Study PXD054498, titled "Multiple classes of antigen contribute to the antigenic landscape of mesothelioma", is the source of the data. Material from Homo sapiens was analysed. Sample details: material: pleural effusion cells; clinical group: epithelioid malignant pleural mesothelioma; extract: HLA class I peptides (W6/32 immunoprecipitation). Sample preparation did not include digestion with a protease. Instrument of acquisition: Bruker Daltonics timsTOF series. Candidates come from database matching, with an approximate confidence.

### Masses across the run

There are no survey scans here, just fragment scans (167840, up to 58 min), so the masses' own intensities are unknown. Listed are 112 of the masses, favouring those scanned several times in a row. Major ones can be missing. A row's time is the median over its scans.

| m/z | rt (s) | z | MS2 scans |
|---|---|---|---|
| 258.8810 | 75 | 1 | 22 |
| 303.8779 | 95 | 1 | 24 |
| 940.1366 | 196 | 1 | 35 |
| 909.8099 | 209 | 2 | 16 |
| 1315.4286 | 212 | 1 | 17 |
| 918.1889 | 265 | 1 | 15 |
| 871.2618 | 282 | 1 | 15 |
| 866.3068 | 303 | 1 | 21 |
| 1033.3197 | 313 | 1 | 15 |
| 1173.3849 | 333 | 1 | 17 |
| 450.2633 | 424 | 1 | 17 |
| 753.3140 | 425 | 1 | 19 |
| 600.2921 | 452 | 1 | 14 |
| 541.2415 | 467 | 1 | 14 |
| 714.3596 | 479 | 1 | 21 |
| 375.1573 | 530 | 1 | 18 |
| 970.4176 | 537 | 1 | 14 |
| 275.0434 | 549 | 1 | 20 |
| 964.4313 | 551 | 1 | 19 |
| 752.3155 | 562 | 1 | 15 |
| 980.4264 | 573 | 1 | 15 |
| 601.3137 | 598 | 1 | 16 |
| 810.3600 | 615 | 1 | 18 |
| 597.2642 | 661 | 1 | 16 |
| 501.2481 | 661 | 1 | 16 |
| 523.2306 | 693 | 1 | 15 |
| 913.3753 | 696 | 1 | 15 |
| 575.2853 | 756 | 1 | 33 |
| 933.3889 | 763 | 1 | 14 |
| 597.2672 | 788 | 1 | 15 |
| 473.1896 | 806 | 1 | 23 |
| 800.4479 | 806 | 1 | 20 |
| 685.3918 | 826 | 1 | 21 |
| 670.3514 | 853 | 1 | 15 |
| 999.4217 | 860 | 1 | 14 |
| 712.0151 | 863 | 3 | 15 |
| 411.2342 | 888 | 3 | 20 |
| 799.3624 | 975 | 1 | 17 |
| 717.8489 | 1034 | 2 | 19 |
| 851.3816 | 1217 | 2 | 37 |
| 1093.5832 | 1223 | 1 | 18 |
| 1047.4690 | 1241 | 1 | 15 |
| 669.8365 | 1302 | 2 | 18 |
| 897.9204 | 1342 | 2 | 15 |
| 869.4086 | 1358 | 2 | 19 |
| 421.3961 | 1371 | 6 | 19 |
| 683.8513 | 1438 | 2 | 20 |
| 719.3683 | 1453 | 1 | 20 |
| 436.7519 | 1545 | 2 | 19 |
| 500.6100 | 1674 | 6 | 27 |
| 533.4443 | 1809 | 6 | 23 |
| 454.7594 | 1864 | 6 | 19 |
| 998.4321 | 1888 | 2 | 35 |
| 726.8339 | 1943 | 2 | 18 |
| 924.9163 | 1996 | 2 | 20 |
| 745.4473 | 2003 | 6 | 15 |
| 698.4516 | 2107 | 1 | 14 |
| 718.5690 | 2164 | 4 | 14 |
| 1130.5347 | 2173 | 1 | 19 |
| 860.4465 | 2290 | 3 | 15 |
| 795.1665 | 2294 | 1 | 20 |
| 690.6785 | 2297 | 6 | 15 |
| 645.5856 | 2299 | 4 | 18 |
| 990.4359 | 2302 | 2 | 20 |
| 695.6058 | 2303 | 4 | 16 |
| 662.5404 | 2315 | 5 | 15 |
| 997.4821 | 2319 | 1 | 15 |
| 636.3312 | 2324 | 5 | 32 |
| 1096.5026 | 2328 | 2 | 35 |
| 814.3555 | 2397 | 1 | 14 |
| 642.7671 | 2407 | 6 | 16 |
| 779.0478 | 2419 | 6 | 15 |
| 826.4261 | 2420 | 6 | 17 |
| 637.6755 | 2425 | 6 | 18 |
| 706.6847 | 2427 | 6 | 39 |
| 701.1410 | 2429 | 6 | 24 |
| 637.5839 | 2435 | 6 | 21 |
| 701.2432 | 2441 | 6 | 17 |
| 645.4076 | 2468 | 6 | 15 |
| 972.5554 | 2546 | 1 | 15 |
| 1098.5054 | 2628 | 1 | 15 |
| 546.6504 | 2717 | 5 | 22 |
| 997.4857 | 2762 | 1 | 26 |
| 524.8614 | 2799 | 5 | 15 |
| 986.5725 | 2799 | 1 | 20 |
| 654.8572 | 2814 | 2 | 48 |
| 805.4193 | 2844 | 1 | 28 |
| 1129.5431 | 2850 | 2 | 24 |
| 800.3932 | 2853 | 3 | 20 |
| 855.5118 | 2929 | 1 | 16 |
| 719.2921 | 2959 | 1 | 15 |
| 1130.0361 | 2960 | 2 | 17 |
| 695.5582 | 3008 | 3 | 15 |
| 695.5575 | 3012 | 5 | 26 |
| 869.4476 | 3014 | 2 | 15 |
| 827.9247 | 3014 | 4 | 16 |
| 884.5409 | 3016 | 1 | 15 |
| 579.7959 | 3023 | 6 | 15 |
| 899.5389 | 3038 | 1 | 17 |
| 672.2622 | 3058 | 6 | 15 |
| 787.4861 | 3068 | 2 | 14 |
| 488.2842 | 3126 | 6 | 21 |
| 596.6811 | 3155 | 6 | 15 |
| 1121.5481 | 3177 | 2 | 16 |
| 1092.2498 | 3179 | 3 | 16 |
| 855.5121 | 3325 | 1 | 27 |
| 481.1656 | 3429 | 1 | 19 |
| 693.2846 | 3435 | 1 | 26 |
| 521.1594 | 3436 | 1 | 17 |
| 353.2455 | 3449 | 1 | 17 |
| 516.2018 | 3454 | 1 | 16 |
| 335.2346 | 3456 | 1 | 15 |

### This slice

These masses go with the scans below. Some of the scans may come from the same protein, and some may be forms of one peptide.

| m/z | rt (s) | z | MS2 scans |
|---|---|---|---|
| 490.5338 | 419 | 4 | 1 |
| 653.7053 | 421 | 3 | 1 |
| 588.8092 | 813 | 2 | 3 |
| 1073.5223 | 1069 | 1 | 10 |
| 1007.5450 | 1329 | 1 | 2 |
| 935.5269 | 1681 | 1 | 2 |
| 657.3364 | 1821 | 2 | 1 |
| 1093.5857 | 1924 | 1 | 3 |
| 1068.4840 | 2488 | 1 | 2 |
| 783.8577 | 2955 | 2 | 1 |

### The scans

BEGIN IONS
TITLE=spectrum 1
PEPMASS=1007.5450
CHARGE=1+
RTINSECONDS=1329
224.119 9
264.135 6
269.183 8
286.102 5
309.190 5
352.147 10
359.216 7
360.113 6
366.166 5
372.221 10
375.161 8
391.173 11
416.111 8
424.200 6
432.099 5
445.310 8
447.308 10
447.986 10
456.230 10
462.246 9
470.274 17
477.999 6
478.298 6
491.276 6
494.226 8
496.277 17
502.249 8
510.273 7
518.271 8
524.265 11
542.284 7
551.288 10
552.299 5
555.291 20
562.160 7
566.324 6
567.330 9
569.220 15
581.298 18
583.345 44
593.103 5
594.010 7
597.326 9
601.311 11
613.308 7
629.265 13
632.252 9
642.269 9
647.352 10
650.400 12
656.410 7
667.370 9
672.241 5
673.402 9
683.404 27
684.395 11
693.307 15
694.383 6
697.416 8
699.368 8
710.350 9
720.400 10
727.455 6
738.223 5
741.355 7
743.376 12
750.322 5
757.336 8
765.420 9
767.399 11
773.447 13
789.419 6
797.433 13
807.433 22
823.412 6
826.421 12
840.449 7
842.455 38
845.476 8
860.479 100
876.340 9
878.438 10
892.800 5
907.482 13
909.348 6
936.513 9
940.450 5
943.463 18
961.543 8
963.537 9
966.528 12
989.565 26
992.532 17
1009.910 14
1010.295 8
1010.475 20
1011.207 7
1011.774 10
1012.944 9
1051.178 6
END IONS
Shortlist:
#1 AIIERTASF [confident, 99%]
From: Splicing factor, suppressor of white-apricot homolog (SFSWAP, Q12872)
Matched peaks: 566.324 b5-NH3, 581.298 y5, 583.345 b5, 656.410 a6, 667.370 b6-NH3, 684.395 b6, 693.307 y6-NH3, 710.350 y6, 823.412 y7, 842.455 b8, 936.513 y8, 989.565 prec-H2O

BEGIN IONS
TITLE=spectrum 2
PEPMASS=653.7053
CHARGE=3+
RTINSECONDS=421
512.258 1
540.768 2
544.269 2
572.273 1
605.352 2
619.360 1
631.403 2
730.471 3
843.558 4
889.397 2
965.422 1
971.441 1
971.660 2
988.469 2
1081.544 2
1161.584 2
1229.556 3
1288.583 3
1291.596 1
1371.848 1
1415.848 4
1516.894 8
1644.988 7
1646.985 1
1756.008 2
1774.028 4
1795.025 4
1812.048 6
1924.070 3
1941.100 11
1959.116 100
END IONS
Shortlist:
#1 NAEKTSGSNVKIVKVKKE [confident, 99%]
From: ATP synthase F(1) complex subunit epsilon, mitochondrial (ATP5F1E, P56381)
Matched peaks: 544.269 b5, 631.403 y5, 730.471 y6, 843.558 y7, 889.397 b9, 971.441 b10-NH3, 971.660 y8, 988.469 b10, 1415.848 y13, 1516.894 y14, 1644.988 y15, 1756.008 y16-H2O, 1774.028 y16, 1795.025 b17-NH3, 1812.048 b17, 1959.116 prec

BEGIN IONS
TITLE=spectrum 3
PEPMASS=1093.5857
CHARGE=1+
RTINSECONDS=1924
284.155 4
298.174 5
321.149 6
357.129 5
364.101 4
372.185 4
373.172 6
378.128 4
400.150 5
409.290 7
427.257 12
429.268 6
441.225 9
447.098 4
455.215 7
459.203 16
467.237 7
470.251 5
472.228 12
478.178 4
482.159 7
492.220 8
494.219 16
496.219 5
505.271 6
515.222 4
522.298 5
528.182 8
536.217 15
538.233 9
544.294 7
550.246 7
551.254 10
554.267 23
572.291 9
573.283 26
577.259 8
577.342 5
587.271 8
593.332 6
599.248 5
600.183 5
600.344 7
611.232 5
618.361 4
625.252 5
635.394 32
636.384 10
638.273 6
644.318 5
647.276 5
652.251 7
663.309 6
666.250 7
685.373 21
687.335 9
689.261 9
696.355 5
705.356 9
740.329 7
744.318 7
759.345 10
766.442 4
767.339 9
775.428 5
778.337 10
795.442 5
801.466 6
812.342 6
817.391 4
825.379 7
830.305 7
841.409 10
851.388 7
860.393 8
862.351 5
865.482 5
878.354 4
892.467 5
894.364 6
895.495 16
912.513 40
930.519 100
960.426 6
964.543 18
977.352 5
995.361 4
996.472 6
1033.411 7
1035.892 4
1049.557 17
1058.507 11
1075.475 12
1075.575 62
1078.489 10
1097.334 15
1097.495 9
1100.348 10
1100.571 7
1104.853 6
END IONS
Shortlist:
#1 EVTELLARY [confident, 99%]
From: DNA-directed RNA polymerases I, II, and III subunit RPABC1 (POLR2E, P19388)
Matched peaks: 427.257 int. ELLA, 459.203 b4, 505.271 y4-NH3, 522.298 y4, 544.294 a5, 554.267 b5-H2O, 572.291 b5, 618.361 y5-NH3, 635.394 y5, 685.373 b6, 865.482 y7, 895.495 b8-NH3, 912.513 b8, 964.543 y8, 1075.575 prec-H2O

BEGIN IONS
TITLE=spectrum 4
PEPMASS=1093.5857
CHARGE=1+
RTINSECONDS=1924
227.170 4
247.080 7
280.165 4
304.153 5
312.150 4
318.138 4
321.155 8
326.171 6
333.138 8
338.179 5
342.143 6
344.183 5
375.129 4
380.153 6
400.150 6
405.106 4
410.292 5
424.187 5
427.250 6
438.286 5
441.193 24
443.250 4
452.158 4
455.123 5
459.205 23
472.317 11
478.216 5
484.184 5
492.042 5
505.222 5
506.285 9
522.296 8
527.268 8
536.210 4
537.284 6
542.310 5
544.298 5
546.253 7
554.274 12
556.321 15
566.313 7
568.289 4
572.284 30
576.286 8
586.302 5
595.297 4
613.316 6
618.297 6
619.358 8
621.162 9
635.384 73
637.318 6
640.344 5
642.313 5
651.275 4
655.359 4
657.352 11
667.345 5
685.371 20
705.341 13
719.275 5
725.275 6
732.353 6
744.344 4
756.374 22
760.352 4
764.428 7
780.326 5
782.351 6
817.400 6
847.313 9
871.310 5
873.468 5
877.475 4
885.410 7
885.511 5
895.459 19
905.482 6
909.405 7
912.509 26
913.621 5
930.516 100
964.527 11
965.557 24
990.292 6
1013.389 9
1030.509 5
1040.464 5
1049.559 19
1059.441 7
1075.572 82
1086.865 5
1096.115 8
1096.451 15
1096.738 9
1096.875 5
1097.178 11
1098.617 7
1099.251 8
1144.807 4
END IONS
The same precursor as scan 3 and at about the same time. The peaks in common include scan 3's b4, b5, b6, b8, y4, y5 and y8.
Shortlist:
#1 EVTELLARY [confident, 99%]
From: DNA-directed RNA polymerases I, II, and III subunit RPABC1 (POLR2E, P19388)
Matched peaks: 326.171 int. TEL-H2O, 338.179 y2, 344.183 int. TEL, 427.250 int. ELLA, 441.193 b4-H2O, 443.250 int. VTEL, 459.205 b4, 522.296 y4, 544.298 a5, 554.274 b5-H2O, 572.284 b5, 635.384 y5, 685.371 b6, 764.428 y6, 912.509 b8, 964.527 y8, 1075.572 prec-H2O

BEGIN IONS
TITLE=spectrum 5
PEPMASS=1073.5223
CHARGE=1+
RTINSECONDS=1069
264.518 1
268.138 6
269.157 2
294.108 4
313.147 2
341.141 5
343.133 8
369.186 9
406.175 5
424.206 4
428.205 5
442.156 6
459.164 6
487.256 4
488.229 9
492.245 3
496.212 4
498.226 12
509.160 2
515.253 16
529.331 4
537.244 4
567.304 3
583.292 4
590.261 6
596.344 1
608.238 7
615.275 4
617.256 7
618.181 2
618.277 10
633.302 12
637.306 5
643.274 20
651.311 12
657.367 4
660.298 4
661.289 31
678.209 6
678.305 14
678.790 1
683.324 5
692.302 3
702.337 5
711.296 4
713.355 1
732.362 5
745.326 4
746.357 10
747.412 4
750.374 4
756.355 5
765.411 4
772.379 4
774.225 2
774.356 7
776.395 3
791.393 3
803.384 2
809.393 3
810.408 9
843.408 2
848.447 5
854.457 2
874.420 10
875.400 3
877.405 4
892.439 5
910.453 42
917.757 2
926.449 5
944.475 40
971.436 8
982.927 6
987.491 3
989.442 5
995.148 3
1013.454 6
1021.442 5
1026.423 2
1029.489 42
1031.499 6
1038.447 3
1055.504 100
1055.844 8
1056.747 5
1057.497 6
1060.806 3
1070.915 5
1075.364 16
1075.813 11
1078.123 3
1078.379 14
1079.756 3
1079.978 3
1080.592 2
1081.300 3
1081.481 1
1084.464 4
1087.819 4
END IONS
Shortlist:
#1 ETAGRYITY [confident, 99%]
From: DNA-directed RNA polymerases I, II, and III subunit RPABC1 (POLR2E, P19388)
Matched peaks: 341.141 b4-H2O, 487.256 a5, 498.226 b5-NH3, 515.253 b5, 660.298 b6-H2O, 661.289 b6-NH3, 678.305 b6, 772.379 y6, 774.356 b7-NH3, 791.393 b7, 843.408 y7, 874.420 b8-H2O, 875.400 b8-NH3, 892.439 b8, 926.449 y8-H2O, 944.475 y8, 1055.504 prec-H2O

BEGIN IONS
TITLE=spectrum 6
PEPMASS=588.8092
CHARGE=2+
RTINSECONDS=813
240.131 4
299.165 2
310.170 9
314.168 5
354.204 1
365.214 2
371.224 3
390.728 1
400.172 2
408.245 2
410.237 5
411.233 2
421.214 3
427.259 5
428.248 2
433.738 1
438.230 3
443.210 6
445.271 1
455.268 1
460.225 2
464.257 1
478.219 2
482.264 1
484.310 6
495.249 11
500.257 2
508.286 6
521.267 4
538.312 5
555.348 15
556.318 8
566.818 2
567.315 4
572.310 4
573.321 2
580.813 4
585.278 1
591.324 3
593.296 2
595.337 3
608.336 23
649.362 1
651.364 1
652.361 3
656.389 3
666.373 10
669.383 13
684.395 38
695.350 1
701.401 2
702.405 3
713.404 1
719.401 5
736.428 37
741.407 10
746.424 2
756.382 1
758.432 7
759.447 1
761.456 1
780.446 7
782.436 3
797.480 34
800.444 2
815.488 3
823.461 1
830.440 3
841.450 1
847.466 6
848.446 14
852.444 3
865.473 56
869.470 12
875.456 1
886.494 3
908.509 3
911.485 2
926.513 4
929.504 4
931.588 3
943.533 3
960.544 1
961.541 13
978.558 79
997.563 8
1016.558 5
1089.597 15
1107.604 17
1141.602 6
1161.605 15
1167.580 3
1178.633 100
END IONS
Shortlist:
#1 SEYIKLMHR [confident, 99%]
From: E3 ubiquitin-protein ligase NEDD4 (NEDD4, P46934)
Matched peaks: 390.728 y6-NH3++, 443.210 y3, 556.318 y4, 684.395 y5, 780.446 y6-NH3, 797.480 y6, 847.466 b7-H2O, 848.446 b7-NH3, 865.473 b7, 943.533 y7-NH3, 960.544 y7, 1089.597 y8

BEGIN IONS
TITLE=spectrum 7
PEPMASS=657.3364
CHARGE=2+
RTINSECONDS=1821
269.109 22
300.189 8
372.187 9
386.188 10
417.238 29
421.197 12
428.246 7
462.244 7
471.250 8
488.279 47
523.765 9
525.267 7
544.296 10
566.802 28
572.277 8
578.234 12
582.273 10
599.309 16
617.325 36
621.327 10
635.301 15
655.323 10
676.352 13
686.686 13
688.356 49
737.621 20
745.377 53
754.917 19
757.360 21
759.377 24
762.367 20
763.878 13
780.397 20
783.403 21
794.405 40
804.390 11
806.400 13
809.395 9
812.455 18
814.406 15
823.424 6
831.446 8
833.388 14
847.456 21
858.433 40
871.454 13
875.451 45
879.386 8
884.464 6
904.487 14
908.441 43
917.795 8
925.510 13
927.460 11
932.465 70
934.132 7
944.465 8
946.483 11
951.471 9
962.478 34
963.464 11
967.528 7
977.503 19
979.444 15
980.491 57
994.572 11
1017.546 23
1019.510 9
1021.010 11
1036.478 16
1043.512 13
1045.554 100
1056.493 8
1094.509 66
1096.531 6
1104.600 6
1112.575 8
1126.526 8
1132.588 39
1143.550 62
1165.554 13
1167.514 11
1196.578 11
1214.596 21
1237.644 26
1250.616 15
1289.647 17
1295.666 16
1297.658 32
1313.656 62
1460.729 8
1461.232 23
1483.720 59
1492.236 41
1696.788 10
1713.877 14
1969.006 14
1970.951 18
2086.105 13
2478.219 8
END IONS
Shortlist:
#1 VAYWRQAGLSY [confident, 99%]
From: ATP synthase F(1) complex subunit epsilon, mitochondrial (ATP5F1E, P56381) (or a close relative)
Matched peaks: 269.109 y2, 421.197 y4-H2O, 471.250 int. WRQ, 566.802 b10++, 572.277 y9++, 676.352 b5, 794.405 y7, 804.390 b6, 847.456 a7, 858.433 b7-NH3, 875.451 b7, 932.465 b8, 962.478 y8-H2O, 963.464 y8-NH3, 980.491 y8, 1017.546 a9, 1045.554 b9, 1104.600 a10, 1126.526 y9-NH3, 1132.588 b10, 1143.550 y9, 1196.578 y10-H2O, 1214.596 y10, 1313.656 prec

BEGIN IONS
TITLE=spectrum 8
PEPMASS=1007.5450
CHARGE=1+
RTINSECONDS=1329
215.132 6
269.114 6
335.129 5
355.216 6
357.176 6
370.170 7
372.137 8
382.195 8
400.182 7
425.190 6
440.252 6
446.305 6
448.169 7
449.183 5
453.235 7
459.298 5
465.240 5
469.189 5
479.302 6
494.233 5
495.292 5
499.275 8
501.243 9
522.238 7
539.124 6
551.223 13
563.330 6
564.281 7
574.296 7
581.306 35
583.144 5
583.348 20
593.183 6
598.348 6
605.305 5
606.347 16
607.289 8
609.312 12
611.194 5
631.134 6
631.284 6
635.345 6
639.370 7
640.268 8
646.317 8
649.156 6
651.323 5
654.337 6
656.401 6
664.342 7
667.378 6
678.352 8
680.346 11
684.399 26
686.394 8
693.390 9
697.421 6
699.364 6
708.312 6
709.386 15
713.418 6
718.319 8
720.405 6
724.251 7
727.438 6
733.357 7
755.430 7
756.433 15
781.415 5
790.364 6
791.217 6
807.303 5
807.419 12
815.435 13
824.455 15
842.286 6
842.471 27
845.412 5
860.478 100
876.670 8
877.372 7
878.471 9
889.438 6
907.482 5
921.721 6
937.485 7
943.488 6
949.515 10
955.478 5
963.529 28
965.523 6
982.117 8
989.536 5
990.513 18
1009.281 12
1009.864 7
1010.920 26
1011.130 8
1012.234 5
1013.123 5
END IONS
Same precursor as scan 1 and at about the same time. The peaks in common include scan 1's b5, b6, b8 and y5.
Shortlist:
#1 AIIERTASF [leaning, 80%]
#2 ERLLATASF [doubtful, 20%]
From: Splicing factor, suppressor of white-apricot homolog (SFSWAP, Q12872), if the peptide is right
Matched peaks under the best match: 425.190 y4, 564.281 y5-NH3, 581.306 y5, 583.348 b5, 656.401 a6, 667.378 b6-NH3, 684.399 b6, 727.438 a7, 755.430 b7, 824.455 b8-H2O, 842.471 b8, 989.536 prec-H2O, 990.513 prec-NH3

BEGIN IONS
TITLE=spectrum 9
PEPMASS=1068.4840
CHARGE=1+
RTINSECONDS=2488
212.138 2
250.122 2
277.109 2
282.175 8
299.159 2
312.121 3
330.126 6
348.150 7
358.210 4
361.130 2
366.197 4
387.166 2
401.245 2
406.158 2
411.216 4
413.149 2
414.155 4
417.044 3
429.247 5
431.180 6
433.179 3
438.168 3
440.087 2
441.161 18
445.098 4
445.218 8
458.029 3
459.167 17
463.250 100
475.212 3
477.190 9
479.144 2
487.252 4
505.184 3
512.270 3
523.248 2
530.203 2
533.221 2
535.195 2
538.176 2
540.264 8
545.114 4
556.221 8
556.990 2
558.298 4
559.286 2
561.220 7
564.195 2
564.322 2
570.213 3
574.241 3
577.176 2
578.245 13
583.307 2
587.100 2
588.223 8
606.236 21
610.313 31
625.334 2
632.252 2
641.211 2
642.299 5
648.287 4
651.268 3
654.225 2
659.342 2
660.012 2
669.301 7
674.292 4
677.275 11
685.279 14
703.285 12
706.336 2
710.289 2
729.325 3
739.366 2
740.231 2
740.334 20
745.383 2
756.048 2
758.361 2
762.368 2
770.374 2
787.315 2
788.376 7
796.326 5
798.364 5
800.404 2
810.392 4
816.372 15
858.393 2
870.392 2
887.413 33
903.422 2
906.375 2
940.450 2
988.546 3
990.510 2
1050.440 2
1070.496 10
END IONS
Shortlist:
#1 EEAEFPIAY [confident, 99%]
From: Beta-1,3-galactosyl-O-glycosyl-glycoprotein beta-1,6-N-acetylglucosaminyltransferase (GCNT1, Q02742)
Matched peaks: 282.175 int. PIA, 330.126 b3, 348.150 int. AEF, 358.210 int. FPI, 366.197 y3, 429.247 int. FPIA, 441.161 b4-H2O, 459.167 b4, 463.250 y4, 477.190 int. EAEF, 487.252 int. EFPI, 578.245 a5, 588.223 b5-H2O, 606.236 b5, 610.313 y5, 685.279 b6-H2O, 703.285 b6, 739.366 y6, 788.376 a7, 798.364 b7-H2O, 810.392 y7, 816.372 b7, 887.413 b8

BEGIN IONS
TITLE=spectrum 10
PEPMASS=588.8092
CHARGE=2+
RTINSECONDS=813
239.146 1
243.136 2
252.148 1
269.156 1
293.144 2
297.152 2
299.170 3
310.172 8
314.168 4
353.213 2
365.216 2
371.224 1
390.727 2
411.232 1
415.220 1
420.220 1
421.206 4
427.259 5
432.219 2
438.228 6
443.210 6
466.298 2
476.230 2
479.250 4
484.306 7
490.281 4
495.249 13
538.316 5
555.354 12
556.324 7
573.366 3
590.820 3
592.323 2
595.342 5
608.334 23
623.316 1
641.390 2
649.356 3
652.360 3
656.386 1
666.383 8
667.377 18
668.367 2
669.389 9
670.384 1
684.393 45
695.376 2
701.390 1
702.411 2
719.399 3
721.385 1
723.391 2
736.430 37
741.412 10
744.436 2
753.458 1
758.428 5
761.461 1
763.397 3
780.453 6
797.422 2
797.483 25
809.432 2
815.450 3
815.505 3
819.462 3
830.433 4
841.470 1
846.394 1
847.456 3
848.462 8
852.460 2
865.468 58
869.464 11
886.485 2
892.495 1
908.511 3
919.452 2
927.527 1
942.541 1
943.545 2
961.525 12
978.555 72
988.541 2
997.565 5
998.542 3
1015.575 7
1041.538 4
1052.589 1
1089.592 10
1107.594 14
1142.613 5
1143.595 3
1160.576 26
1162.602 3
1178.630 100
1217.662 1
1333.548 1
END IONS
The same precursor as scan 6 and at about the same time. Shared peaks include that scan's b7, y3, y4, y5, y6 and y8.
Shortlist:
#1 SEYIKLMHR [confident, 99%]
From: E3 ubiquitin-protein ligase NEDD4 (NEDD4, P46934)
Matched peaks: 390.727 y6-NH3++, 443.210 y3, 556.324 y4, 667.377 y5-NH3, 684.393 y5, 780.453 y6-NH3, 797.483 y6, 847.456 b7-H2O, 865.468 b7, 943.545 y7-NH3, 1089.592 y8

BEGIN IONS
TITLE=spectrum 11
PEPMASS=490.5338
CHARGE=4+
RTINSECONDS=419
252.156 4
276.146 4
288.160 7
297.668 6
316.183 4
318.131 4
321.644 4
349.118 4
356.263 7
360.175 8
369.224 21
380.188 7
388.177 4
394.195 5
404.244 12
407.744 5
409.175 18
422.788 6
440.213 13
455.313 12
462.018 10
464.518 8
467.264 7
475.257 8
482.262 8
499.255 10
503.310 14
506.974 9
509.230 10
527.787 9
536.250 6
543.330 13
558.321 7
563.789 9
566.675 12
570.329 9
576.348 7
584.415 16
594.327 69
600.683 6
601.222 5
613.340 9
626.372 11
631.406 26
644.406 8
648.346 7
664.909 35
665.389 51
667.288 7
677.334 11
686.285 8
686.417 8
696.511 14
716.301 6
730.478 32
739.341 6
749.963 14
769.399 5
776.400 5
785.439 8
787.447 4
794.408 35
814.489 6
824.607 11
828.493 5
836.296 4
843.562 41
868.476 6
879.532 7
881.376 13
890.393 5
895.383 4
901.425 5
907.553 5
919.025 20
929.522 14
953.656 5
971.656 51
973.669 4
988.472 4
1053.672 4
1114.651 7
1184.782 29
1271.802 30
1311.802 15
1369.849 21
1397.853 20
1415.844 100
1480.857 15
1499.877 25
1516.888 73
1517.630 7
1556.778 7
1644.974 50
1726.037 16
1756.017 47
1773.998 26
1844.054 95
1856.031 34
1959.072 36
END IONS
The same neutral mass as scan 2, at another charge and at about the same time. The peaks in common include scan 2's y5, y6, y7, y8, y13, y14, y15 and y16.
Shortlist:
#1 NAEKTSGSNVKIVKVKKE [confident, 99%]
From: ATP synthase F(1) complex subunit epsilon, mitochondrial (ATP5F1E, P56381)
Matched peaks: 252.156 y4++, 276.146 y2, 356.263 int. KVK, 388.177 b8++, 404.244 y3, 462.018 y17++++, 503.310 y4, 631.406 y5, 664.909 y12++, 730.478 y6, 749.963 y14-H2O++, 814.489 y15-NH3++, 843.562 y7, 953.656 y8-H2O, 971.656 y8, 988.472 b10, 1053.672 y9-NH3, 1184.782 y10, 1271.802 y11, 1311.802 y12-NH3, 1397.853 y13-H2O, 1415.844 y13, 1499.877 y14-NH3, 1516.888 y14, 1644.974 y15, 1756.017 y16-H2O, 1773.998 y16

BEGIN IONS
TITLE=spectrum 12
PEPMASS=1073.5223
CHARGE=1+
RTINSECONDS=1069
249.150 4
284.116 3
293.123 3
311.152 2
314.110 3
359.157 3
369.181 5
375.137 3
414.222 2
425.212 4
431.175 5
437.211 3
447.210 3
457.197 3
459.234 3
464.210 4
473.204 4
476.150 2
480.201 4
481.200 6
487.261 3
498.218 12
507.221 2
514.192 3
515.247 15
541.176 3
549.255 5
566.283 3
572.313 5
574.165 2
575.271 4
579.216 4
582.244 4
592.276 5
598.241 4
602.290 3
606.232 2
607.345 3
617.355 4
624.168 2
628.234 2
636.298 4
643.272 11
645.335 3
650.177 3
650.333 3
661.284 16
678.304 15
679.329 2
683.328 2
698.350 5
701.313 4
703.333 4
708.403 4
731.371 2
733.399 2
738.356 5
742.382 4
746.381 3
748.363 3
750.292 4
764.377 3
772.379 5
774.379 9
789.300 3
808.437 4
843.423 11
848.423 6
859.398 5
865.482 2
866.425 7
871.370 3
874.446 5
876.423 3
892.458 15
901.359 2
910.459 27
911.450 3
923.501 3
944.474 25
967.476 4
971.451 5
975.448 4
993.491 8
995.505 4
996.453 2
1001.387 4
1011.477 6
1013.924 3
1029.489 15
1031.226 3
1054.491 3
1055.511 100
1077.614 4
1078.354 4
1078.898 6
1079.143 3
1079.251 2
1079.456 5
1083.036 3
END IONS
Same precursor as scan 5 and at about the same time. The peaks in common include scan 5's b5, b6, b8, y6, y7 and y8.
Shortlist:
#1 ETAGRYITY [confident, 99%]
From: DNA-directed RNA polymerases I, II, and III subunit RPABC1 (POLR2E, P19388)
Matched peaks: 359.157 b4, 487.261 a5, 498.218 b5-NH3, 515.247 b5, 661.284 b6-NH3, 678.304 b6, 698.350 y5-NH3, 772.379 y6, 774.379 b7-NH3, 843.423 y7, 874.446 b8-H2O, 892.458 b8, 944.474 y8, 1055.511 prec-H2O

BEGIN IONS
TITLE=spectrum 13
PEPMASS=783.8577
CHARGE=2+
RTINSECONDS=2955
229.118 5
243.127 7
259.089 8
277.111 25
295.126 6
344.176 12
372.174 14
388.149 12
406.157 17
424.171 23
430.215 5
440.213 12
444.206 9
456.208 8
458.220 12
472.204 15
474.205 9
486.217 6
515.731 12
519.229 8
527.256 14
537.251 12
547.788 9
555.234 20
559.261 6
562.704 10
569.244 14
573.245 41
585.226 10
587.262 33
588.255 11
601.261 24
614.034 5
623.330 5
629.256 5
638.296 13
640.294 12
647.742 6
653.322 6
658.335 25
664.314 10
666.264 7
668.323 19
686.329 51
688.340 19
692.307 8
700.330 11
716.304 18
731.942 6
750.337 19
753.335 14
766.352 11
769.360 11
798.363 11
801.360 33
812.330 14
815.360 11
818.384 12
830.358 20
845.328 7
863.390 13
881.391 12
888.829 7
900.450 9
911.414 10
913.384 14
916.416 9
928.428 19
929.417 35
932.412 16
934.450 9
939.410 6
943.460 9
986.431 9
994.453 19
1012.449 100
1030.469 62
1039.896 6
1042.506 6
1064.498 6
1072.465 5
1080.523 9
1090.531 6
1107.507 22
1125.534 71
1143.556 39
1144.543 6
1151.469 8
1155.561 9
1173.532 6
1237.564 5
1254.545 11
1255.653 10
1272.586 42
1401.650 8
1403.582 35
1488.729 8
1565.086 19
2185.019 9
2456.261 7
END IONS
Shortlist:
#1 VTQDELDQTLEEF [confident, 99%]
From: DNA-directed RNA polymerases I, II, and III subunit RPABC1 (POLR2E, P19388)
Matched peaks: 229.118 int. LD, 259.089 int. EE, 277.111 y2-H2O, 295.126 y2, 344.176 int. TLE, 372.174 int. LEE, 406.157 y3-H2O, 424.171 y3, 444.206 b4, 458.220 int. LDQT, 486.217 int. QDEL, 519.229 y4-H2O, 537.251 y4, 555.234 b5-H2O, 573.245 b5, 638.296 y5, 658.335 a6, 668.323 b6-H2O, 686.329 b6, 766.352 y6, 801.360 b7, 863.390 y7-H2O, 881.391 y7, 911.414 b8-H2O, 929.417 b8, 994.453 y8, 1012.449 b9-H2O, 1030.469 b9, 1125.534 b10-H2O, 1143.556 b10, 1144.543 b10 isotope, 1254.545 b11-H2O, 1272.586 b11, 1401.650 b12

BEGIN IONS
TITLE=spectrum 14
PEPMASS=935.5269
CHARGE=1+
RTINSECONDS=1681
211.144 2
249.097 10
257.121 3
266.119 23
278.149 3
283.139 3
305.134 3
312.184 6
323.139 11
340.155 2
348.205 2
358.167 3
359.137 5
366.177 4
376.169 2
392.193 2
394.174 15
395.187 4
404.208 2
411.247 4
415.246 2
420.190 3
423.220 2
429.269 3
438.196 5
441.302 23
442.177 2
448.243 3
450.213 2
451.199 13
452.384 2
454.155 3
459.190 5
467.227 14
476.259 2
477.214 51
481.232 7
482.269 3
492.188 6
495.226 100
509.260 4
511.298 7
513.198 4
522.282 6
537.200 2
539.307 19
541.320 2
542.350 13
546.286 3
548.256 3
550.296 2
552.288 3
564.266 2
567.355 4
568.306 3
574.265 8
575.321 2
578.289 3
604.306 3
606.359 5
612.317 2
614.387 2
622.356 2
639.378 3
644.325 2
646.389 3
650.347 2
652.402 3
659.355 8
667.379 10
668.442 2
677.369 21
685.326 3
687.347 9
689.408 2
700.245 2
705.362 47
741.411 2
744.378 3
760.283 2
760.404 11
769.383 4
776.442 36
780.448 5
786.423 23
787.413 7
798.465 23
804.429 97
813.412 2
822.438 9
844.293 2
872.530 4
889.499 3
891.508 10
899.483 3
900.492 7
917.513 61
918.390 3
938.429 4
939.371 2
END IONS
Shortlist:
#1 HQGATPLVL [confident, 99%]
From: Ankyrin repeat domain-containing protein 46 (ANKRD46, Q86W74)
Matched peaks: 211.144 int. PL, 257.121 int. QGA, 266.119 b2, 312.184 int. TPL, 323.139 b3, 358.167 int. QGAT, 376.169 b4-H2O, 441.302 y4, 467.227 a5, 477.214 b5-H2O, 495.226 b5, 542.350 y5, 574.265 b6-H2O, 652.402 y7-H2O, 677.369 a7, 687.347 b7-H2O, 705.362 b7, 776.442 a8, 780.448 y8-H2O, 786.423 b8-H2O, 787.413 b8-H2O isotope, 798.465 y8, 804.429 b8, 917.513 prec-H2O

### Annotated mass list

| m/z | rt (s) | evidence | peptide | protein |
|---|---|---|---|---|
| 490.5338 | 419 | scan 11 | NAEKTSGSNVKIVKVKKE | ATP5F1E |
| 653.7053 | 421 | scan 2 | NAEKTSGSNVKIVKVKKE | ATP5F1E |
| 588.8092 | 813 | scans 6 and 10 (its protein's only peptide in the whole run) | SEYIKLMHR | NEDD4 (rests on one peptide) |
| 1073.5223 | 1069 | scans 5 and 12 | ETAGRYITY | POLR2E |
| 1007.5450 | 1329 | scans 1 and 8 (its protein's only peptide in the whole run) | AIIERTASF | SFSWAP (rests on one peptide) |
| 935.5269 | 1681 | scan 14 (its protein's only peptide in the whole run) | HQGATPLVL | ANKRD46 (rests on one peptide) |
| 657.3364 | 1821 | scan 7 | VAYWRQAGLSY | ATP5F1E (or a close relative) |
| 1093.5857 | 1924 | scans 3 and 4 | EVTELLARY | POLR2E |
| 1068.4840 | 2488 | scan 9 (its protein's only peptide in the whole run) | EEAEFPIAY | GCNT1 (rests on one peptide) |
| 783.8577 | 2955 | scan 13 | VTQDELDQTLEEF | POLR2E |

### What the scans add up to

- Scans 2, 7 and 11: 2 peptides of ATP synthase F(1) complex subunit epsilon, mitochondrial (ATP5F1E, P56381). These scans cover residues 2-12 and 34-51 of its 51 residues. 1 of the peptides could also come from a close relative.
- Scans 3, 4, 5, 12 and 13: 3 peptides of DNA-directed RNA polymerases I, II, and III subunit RPABC1 (POLR2E, P19388). These scans cover residues 28-40, 155-163 and 198-206 of its 210 residues.